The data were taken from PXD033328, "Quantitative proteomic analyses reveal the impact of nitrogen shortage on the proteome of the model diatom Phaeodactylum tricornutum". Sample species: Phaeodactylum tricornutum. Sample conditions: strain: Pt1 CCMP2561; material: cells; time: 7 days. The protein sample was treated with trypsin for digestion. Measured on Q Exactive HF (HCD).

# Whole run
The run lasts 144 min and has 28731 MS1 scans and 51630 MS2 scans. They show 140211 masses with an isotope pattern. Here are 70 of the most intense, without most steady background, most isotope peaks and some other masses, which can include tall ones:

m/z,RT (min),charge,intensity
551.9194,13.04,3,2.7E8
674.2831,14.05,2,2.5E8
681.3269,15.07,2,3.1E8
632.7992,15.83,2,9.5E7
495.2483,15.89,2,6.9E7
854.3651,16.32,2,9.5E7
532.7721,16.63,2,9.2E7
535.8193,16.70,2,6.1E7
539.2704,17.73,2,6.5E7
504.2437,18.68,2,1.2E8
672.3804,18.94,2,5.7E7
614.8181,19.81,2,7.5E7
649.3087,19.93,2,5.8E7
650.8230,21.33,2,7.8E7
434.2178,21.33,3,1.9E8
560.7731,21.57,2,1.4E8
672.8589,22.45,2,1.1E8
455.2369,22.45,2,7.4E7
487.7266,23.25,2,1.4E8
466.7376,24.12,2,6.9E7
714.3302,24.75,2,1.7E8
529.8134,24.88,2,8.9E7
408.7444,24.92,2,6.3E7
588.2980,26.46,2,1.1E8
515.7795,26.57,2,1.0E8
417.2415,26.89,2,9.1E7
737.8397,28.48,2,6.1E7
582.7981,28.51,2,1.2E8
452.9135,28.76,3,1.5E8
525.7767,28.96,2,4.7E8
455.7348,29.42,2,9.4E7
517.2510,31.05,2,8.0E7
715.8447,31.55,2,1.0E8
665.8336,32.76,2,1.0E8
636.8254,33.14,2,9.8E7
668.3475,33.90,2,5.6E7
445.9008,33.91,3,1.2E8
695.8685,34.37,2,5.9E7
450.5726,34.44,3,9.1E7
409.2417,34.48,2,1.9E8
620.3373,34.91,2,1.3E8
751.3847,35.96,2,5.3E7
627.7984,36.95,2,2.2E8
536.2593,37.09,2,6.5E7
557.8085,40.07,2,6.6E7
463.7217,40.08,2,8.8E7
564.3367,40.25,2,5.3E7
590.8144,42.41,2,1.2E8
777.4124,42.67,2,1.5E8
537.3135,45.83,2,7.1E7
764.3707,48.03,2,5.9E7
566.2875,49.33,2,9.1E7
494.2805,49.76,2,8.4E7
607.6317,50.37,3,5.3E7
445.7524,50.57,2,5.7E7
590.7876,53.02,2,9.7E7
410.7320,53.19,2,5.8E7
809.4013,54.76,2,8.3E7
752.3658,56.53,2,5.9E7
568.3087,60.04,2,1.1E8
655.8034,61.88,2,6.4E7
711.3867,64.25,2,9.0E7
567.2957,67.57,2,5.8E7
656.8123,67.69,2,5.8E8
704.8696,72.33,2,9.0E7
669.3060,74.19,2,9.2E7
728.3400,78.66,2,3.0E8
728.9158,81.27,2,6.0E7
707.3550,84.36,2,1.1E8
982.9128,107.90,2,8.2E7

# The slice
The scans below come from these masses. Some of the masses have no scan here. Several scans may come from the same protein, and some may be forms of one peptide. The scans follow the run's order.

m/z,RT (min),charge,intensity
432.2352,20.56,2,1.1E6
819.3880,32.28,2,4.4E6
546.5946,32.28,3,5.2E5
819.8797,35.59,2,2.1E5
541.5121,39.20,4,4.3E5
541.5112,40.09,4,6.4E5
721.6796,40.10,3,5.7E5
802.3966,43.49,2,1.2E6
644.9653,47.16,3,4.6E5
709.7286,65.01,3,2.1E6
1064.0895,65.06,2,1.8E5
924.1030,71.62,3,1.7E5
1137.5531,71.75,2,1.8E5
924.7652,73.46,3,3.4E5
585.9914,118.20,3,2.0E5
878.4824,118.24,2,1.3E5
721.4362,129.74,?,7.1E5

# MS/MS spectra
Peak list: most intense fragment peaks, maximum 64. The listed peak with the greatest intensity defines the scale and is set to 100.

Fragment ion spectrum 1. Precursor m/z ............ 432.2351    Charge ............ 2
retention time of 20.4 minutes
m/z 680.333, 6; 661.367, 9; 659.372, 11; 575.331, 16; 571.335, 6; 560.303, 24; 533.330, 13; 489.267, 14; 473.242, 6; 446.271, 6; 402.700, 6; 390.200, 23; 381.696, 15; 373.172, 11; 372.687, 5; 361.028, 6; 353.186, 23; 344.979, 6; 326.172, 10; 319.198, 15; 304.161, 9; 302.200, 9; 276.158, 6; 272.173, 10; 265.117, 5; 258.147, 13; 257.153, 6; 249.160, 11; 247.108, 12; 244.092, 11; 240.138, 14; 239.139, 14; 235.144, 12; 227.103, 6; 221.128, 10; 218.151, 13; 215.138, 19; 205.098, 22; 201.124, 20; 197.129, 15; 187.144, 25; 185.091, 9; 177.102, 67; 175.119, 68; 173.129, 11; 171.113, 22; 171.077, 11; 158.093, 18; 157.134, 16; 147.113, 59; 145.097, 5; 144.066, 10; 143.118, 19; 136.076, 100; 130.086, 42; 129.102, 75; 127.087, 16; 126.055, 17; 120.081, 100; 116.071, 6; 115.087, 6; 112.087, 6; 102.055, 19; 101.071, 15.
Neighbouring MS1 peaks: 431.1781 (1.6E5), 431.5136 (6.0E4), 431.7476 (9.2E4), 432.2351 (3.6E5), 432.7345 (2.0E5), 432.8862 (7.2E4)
Top candidate: GFVAVNEK (prob. 0.99)
Fragment ions: 102.055 (E immonium); 120.081 (F immonium); 129.102 (y1-H2O); 130.086 (y1-NH3); 147.113 (y1); 177.102 (a2); 205.098 (b2); 258.147 (y2-H2O); 276.158 (y2); 304.161 (b3); 373.172 (y3-NH3); 390.200 (y3); 489.267 (y4); 560.303 (y5); 659.372 (y6)

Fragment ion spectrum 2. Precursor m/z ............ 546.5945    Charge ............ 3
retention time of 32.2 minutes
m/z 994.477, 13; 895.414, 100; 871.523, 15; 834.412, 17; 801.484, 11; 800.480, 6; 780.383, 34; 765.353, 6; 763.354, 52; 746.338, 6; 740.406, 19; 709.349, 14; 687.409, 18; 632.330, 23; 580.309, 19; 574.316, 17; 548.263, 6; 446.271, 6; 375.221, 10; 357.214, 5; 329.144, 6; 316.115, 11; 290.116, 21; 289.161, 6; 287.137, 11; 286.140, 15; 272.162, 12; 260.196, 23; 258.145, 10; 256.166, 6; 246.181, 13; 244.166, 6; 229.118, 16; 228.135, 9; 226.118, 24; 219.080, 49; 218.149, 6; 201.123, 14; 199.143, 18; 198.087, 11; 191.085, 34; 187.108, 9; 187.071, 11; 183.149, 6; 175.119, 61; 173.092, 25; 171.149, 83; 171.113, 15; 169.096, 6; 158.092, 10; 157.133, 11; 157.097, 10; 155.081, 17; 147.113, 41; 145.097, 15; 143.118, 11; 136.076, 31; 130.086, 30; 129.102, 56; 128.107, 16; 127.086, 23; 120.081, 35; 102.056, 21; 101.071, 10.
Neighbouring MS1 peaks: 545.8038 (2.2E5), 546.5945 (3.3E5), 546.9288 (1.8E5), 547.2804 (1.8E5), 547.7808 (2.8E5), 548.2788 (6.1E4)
Top candidate: TAVFAGNDVGGTC(+57.02)VNR (prob. 0.90)
Fragment ions: 120.081 (F immonium); 145.097 (a2); 155.081 (b2-H2O); 158.092 (y1-NH3); 173.092 (b2); 175.119 (y1); 244.166 (a3); 272.162 (b3); 289.161 (y2); 548.263 (y4); 746.338 (y7-NH3); 763.354 (y7)

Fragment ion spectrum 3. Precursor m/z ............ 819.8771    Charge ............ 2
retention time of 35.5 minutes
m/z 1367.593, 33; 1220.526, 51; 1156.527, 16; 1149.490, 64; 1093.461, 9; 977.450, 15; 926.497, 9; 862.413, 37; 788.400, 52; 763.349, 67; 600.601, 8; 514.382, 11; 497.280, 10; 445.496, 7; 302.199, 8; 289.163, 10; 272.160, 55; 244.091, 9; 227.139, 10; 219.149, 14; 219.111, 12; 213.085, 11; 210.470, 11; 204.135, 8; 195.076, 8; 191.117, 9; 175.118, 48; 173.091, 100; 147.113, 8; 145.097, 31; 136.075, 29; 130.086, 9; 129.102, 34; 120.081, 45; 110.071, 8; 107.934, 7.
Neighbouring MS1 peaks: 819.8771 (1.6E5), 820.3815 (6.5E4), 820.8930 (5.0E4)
Compared with scan 2, the neutral mass is about 0.98 Da heavier. Shared peaks include scan 2's b2, b3, y1, y2 and y7.
Top candidate: TAVFAGN(+0.98)DVGGTC(+57.02)VNR (prob. 0.95)
Fragment ions: 120.081 (F immonium); 145.097 (a2); 173.091 (b2); 175.118 (y1); 191.117 (int(FA-CO)); 219.111 (int(FA)); 244.091 (int(AGN(+0.98))); 272.160 (b3); 289.163 (y2); 763.349 (y7); 862.413 (y8); 977.450 (y9); 1149.490 (y11); 1220.526 (y12); 1367.593 (y13)

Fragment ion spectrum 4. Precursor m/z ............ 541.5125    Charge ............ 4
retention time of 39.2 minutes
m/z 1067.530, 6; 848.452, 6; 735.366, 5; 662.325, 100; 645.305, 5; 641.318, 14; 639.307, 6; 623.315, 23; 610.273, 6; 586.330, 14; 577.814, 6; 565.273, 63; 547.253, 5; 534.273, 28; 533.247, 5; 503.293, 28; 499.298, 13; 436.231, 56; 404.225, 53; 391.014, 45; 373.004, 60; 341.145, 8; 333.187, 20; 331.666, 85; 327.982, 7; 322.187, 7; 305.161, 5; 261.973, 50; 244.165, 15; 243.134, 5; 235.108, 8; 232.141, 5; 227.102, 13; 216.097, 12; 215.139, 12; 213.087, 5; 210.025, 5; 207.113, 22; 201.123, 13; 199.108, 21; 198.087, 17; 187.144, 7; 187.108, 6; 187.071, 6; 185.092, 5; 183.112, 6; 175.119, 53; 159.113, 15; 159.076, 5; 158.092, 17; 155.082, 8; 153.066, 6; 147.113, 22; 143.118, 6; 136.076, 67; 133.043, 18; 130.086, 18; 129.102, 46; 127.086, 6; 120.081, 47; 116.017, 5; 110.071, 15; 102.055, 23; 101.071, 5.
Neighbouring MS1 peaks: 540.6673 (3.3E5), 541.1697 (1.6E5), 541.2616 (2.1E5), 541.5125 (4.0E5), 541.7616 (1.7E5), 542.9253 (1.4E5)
Top candidate: TKEHVETLEVDAC(+57.02)M(+15.99)VATGR selected as M+1 (prob. 0.90)
Fragment ions: 102.055 (E immonium); 110.071 (H immonium); 133.043 (C(cam) immonium); 158.092 (y1-NH3); 175.119 (y1); 199.108 (b5^3+); 232.141 (y2); 333.187 (y3); 404.225 (y4); 503.293 (y5); 534.273 (b9^2+); 586.330 (y6-CH4SO); 641.318 (b11^2+); 1067.530 (b9)

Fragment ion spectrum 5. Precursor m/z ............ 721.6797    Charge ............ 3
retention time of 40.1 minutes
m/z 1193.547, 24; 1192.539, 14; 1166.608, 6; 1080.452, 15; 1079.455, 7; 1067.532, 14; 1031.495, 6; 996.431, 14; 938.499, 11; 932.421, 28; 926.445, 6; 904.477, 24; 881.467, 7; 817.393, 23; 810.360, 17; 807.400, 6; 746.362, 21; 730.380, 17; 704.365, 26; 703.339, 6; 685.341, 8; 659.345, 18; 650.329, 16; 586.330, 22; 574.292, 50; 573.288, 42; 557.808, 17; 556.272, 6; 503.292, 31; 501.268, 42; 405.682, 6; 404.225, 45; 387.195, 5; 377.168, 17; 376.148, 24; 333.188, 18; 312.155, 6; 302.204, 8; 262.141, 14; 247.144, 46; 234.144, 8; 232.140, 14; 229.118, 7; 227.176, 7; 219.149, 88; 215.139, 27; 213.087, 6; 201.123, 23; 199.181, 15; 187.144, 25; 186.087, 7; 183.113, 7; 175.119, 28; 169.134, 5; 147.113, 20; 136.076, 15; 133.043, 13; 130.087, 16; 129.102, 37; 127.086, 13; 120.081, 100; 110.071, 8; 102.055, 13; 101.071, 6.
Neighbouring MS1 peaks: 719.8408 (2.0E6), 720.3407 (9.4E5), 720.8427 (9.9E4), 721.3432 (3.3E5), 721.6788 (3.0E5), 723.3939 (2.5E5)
Top candidate: TKEHVETLEVDAC(+57.02)M(+15.99)VATGR selected as M+1 (prob. 0.98)
Fragment ions: 102.055 (E immonium); 110.071 (H immonium); 133.043 (C(cam) immonium); 175.119 (y1); 232.140 (y2); 333.188 (y3); 387.195 (y4-NH3); 404.225 (y4); 405.682 (y7^2+); 503.292 (y5); 586.330 (y6-CH4SO); 650.329 (y6); 746.362 (y7-CH4SO); 807.400 (b7-H2O); 810.360 (y7); 817.393 (y8-CH4SO); 932.421 (y9-CH4SO); 938.499 (b8); 996.431 (y9); 1031.495 (y10-CH4SO); 1067.532 (b9); 1166.608 (b10)

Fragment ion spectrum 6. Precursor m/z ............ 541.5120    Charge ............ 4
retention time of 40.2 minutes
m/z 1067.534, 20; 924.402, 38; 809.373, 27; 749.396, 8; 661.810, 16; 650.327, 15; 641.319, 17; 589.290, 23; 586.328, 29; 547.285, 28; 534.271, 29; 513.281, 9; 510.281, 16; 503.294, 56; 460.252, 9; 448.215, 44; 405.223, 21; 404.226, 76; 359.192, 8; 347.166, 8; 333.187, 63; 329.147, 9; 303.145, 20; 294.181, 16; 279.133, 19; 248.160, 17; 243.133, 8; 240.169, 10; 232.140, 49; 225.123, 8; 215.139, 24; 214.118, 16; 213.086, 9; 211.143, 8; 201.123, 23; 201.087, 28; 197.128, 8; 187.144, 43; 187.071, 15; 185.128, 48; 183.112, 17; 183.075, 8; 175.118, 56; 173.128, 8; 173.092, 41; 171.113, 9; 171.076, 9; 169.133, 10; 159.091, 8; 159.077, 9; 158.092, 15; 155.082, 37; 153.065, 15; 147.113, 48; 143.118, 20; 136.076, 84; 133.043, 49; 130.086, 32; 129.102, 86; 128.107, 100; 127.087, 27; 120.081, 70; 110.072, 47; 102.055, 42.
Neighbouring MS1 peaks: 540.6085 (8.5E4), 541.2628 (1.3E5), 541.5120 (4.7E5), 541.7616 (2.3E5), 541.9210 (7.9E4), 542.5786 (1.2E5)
Top candidate: TKEHVETLEVDAC(+57.02)M(+15.99)VATGR selected as M+1 (prob. 0.98)
Fragment ions: 102.055 (E immonium); 110.072 (H immonium); 133.043 (C(cam) immonium); 158.092 (y1-NH3); 175.118 (y1); 232.140 (y2); 333.187 (y3); 359.192 (b3); 404.226 (y4); 503.294 (y5); 534.271 (b9^2+); 586.328 (y6-CH4SO); 641.319 (b11^2+); 650.327 (y6); 1067.534 (b9)

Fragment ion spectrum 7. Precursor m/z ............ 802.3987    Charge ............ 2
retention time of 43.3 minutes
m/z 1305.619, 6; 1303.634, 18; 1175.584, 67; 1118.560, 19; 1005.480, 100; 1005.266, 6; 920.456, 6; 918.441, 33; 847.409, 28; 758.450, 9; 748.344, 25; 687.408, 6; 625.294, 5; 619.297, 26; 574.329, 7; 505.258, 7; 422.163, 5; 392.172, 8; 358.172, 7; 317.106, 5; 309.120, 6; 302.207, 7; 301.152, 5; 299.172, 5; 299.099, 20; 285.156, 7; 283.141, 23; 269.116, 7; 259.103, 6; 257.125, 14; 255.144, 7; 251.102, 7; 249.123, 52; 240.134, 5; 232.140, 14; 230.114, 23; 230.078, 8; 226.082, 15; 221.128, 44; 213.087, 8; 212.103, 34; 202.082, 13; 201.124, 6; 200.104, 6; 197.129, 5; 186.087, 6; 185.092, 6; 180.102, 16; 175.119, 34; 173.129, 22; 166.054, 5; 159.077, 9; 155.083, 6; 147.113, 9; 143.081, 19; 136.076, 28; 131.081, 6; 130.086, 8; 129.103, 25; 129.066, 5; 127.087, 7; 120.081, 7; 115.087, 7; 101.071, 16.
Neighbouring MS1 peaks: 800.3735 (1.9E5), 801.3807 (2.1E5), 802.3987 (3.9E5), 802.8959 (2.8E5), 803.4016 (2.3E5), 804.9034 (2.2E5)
Top candidate: AASAQGISAVENIC(+57.02)GR (prob. 0.99)
Fragment ions: 101.071 (Q immonium); 115.087 (a2); 131.081 (int(AS-CO)); 143.081 (b2); 159.077 (int(AS)); 173.129 (int(IS-CO)); 175.119 (y1); 186.087 (int(QG)); 200.104 (int(AQ)); 201.124 (int(IS)); 212.103 (b3-H2O); 230.114 (b3); 232.140 (y2); 257.125 (int(AQG)); 283.141 (b4-H2O); 299.172 (int(QGI)); 301.152 (b4); 358.172 (int(ASAQ)); 392.172 (y3); 505.258 (y4); 619.297 (y5); 748.344 (y6); 847.409 (y7); 918.441 (y8); 1005.480 (y9); 1118.560 (y10); 1175.584 (y11); 1303.634 (y12)

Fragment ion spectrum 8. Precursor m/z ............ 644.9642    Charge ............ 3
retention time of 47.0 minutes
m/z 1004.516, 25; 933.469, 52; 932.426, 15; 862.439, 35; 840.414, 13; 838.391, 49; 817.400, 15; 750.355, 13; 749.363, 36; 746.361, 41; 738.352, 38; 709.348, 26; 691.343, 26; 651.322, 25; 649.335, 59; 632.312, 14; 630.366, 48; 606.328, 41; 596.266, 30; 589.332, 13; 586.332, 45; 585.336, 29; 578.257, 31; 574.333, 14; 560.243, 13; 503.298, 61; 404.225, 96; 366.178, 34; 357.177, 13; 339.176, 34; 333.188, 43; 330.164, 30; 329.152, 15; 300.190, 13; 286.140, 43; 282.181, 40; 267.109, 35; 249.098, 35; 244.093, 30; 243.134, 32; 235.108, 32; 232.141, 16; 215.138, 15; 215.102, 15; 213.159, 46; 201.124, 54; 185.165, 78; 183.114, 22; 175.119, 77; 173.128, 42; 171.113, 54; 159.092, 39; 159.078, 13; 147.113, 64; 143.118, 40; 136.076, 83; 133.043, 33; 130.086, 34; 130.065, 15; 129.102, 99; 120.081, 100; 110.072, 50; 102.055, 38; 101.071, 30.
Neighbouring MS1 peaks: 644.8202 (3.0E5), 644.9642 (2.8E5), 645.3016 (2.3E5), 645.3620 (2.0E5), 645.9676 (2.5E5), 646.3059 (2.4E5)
Top candidate: EHVETLEVDAC(+57.02)M(+15.99)VATGR (prob. 0.99)
Fragment ions: 102.055 (a1); 110.072 (H immonium); 133.043 (C(cam) immonium); 175.119 (y1); 232.141 (y2); 249.098 (b2-H2O); 267.109 (b2); 330.164 (int(VET)); 333.188 (y3); 366.178 (b3); 404.225 (y4); 503.298 (y5); 578.257 (b5-H2O); 586.332 (y6-CH4SO); 596.266 (b5); 632.312 (y6-H2O); 691.343 (b6-H2O); 709.348 (b6); 746.361 (y7-CH4SO); 817.400 (y8-CH4SO); 838.391 (b7); 932.426 (y9-CH4SO)
Probably co-isolated: ADVAALC(+57.02)IEATR [z=2] - 286.140 (b3); 357.177 (b4); 589.332 (y5); 749.363 (y6); 1004.516 (y9)

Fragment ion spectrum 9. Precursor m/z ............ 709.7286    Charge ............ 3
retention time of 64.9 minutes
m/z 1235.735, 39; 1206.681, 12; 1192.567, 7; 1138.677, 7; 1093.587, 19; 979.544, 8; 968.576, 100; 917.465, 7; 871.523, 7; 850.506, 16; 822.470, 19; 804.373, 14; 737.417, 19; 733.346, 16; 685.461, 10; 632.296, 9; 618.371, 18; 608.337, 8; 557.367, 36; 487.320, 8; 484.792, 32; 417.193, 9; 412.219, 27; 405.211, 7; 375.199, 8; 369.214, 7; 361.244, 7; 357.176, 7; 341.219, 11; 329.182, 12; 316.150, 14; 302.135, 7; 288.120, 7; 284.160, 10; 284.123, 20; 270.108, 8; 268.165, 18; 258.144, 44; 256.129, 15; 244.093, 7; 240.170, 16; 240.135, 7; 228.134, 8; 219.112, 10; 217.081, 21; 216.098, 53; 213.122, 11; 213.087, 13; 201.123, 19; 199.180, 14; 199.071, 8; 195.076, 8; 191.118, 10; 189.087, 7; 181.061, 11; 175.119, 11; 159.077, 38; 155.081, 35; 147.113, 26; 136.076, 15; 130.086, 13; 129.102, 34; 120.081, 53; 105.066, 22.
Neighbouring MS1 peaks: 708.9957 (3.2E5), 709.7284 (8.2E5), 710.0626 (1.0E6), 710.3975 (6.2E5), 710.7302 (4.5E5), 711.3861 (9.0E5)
Top candidate: TGVFASEVTPGIPGEKPVTIK (prob. 0.99)
Fragment ions: 120.081 (F immonium); 129.102 (y1-H2O); 130.086 (y1-NH3); 147.113 (y1); 159.077 (b2); 240.135 (b3-H2O); 256.129 (int(TPG)); 258.144 (b3); 268.165 (int(PGI)); 270.108 (int(ASE-H2O)); 284.123 (int(PGE)); 288.120 (int(ASE)); 316.150 (int(SEV)); 361.244 (y3); 369.214 (int(TPGI)); 405.211 (b4); 412.219 (int(PGEK)); 484.792 (y9^2+); 557.367 (y5); 608.337 (int(PGEKPV)); 618.371 (y12^2+); 685.461 (y6); 871.523 (y8); 968.576 (y9); 1138.677 (y11); 1235.735 (y12)

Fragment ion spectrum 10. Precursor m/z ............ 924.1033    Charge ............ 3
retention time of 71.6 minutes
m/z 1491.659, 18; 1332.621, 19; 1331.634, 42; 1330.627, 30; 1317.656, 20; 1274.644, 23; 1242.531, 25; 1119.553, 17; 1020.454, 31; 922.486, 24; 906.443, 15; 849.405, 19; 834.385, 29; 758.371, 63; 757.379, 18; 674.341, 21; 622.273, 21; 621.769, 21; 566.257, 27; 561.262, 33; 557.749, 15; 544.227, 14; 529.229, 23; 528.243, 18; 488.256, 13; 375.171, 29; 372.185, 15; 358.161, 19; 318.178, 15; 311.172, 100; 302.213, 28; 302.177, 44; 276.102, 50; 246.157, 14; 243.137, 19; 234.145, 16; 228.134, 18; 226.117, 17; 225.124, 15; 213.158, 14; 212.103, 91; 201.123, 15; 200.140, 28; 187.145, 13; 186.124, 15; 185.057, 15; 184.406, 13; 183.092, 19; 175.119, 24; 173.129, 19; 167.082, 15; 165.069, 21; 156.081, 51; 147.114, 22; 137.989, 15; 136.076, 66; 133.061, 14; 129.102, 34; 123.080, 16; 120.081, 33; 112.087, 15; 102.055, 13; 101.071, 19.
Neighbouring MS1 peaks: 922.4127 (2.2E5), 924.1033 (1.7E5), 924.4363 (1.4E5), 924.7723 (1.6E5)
Top candidate: M(+15.99)QVLTSHEDGQVVPNVWC(+57.02)IGDANGK (prob. 0.99)
Fragment ions: 101.071 (Q immonium); 102.055 (E immonium); 129.102 (y1-H2O); 147.114 (y1); 186.124 (y2-H2O); 212.103 (b2-CH4SO); 276.102 (b2); 311.172 (b3-CH4SO); 318.178 (y3); 372.185 (y4-NH3); 375.171 (b3); 488.256 (b4); 529.229 (b9^2+); 544.227 (y6-NH3); 557.749 (b10^2+); 561.262 (y6); 621.769 (b11^2+); 622.273 (b11^2+ M+1); 674.341 (y7); 834.385 (y8); 1020.454 (y9); 1242.531 (b11); 1330.627 (y12); 1331.634 (y12 M+1)

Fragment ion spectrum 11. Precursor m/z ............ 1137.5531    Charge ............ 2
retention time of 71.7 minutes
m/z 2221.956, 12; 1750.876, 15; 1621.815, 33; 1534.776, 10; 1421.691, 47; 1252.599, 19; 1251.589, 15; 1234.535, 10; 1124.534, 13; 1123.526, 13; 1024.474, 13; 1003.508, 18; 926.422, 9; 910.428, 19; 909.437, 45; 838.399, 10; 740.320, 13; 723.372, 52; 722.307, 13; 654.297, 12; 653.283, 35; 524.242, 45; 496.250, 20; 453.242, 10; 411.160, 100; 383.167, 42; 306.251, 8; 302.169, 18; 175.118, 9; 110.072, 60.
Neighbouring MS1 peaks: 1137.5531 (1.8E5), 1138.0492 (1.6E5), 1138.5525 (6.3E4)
Top candidate: DSAHLESLGIQVDADAVQYSR (prob. 0.99)
Fragment ions: 110.072 (H immonium); 175.118 (y1); 383.167 (a4); 411.160 (b4); 496.250 (a5); 524.242 (b5); 653.283 (b6); 722.307 (b7-H2O); 723.372 (y6); 740.320 (b7); 838.399 (y7); 909.437 (y8); 910.428 (b9); 1024.474 (y9); 1123.526 (y10); 1124.534 (y10 M+1); 1251.589 (y11); 1252.599 (y11 M+1); 1421.691 (y13); 1534.776 (y14); 1621.815 (y15)

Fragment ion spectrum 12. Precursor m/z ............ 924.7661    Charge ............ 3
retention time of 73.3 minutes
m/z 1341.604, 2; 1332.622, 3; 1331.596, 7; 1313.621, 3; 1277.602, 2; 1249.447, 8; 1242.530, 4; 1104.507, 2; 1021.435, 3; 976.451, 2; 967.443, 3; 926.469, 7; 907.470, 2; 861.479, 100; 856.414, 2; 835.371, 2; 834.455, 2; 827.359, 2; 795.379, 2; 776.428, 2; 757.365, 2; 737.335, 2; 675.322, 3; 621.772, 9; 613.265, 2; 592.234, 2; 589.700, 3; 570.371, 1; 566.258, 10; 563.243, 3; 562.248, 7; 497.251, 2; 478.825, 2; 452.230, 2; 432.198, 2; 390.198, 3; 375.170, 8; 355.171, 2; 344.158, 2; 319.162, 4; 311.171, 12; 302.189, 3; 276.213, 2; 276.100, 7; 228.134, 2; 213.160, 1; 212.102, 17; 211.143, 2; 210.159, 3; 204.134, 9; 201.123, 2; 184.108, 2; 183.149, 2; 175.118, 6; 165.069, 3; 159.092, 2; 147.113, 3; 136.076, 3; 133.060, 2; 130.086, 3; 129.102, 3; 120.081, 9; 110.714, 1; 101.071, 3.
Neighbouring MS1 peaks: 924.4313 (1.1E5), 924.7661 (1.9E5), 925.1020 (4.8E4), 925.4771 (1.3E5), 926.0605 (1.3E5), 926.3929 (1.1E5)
Top candidate: M(+15.99)QVLTSHEDGQVVPNVWC(+57.02)IGDAN(+0.98)GK selected as M+1 (prob. 0.80); other (prob. 0.20)
Fragment ions: 101.071 (Q immonium); 129.102 (y1-H2O); 130.086 (y1-NH3); 147.113 (y1); 159.092 (W immonium); 204.134 (y2); 212.102 (b2-CH4SO); 276.100 (b2); 311.171 (b3-CH4SO); 319.162 (y3); 375.170 (b3); 390.198 (y4); 497.251 (int(PNVW)); 562.248 (y6); 613.265 (b11-NH3^2+); 621.772 (b11^2+); 675.322 (y7); 795.379 (b7-H2O); 835.371 (y8); 1021.435 (y9); 1242.530 (b11); 1277.602 (b12-CH4SO); 1313.621 (a12); 1331.596 (y12); 1341.604 (b12)

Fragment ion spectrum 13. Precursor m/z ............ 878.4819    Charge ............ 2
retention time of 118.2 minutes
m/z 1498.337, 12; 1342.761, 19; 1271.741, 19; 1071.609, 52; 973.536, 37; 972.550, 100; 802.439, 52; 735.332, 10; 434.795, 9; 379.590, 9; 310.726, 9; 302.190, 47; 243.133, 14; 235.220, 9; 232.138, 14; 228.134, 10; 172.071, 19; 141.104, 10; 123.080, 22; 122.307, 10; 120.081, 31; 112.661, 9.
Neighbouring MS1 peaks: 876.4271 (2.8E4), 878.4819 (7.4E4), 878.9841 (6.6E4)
Top candidate: GNLEASLVGLGVSVVEGR (prob. 0.90)
Fragment ions: 172.071 (b2); 228.134 (int(NL)); 232.138 (y2); 243.133 (int(LE)); 802.439 (y8); 972.550 (y10); 1071.609 (y11); 1271.741 (y13); 1342.761 (y14)

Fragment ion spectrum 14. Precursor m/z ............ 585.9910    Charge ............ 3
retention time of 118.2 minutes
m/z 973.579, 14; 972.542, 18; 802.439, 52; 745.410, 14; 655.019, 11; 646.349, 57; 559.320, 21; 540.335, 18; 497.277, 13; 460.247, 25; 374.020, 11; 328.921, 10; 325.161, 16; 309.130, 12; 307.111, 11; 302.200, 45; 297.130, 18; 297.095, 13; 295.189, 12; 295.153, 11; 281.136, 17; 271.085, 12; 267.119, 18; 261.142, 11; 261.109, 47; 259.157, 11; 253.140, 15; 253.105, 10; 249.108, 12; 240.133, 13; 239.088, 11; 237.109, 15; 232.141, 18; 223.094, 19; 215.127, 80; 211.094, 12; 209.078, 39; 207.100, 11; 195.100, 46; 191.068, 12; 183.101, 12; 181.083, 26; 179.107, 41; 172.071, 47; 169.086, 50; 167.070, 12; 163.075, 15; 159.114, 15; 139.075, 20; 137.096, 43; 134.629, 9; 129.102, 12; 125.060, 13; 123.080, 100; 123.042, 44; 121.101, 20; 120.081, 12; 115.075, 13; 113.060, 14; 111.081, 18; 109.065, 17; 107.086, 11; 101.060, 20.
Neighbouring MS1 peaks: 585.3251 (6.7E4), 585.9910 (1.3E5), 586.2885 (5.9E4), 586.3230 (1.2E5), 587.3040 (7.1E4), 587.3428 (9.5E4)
Same neutral mass as scan 13, in a different charge state and at about the same time. Shared peaks include that scan's b2, y2, y8 and y10.
Top candidate: GNLEASLVGLGVSVVEGR (prob. 0.90)
Fragment ions: 172.071 (b2); 232.141 (y2); 460.247 (y4); 559.320 (y5); 646.349 (y6); 745.410 (y7); 802.439 (y8); 972.542 (y10)

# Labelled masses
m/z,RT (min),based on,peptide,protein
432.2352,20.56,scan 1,GFVAVNEK,pDLDH1
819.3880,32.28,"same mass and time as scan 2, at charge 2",TAVFAGNDVGGTC(+57.02)VNR,pDLDH1
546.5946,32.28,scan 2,TAVFAGNDVGGTC(+57.02)VNR,pDLDH1
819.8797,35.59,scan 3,TAVFAGN(+0.98)DVGGTC(+57.02)VNR,pDLDH1
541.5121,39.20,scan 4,TKEHVETLEVDAC(+57.02)M(+15.99)VATGR selected as M+1,pDLDH1
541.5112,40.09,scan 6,TKEHVETLEVDAC(+57.02)M(+15.99)VATGR selected as M+1,pDLDH1
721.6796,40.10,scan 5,TKEHVETLEVDAC(+57.02)M(+15.99)VATGR selected as M+1,pDLDH1
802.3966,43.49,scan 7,AASAQGISAVENIC(+57.02)GR,pDLDH1
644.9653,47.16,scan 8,EHVETLEVDAC(+57.02)M(+15.99)VATGR,pDLDH1
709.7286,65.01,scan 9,TGVFASEVTPGIPGEKPVTIK,pDLDH1
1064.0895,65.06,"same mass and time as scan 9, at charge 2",TGVFASEVTPGIPGEKPVTIK,pDLDH1
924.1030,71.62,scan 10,M(+15.99)QVLTSHEDGQVVPNVWC(+57.02)IGDANGK,pDLDH1
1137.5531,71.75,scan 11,DSAHLESLGIQVDADAVQYSR,pDLDH1
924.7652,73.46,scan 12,M(+15.99)QVLTSHEDGQVVPNVWC(+57.02)IGDAN(+0.98)GK selected as M+1 (uncertain),"pDLDH1, if the peptide is right"
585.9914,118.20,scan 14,GNLEASLVGLGVSVVEGR,pDLDH1
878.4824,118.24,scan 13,GNLEASLVGLGVSVVEGR,pDLDH1
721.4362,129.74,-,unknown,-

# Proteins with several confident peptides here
- Scans 1, 2, 3, 4, 5, 6, 7, 8, 9, 10, 11, 13 and 14: 9 peptides of Lipoamide dehydrogenase (pDLDH1, B7G9G3). These scans cover residues 89-104, 124-144, 160-177, 296-316, 322-340, 359-391 and 397-412 of its 543 residues. Scan 12 may belong here too.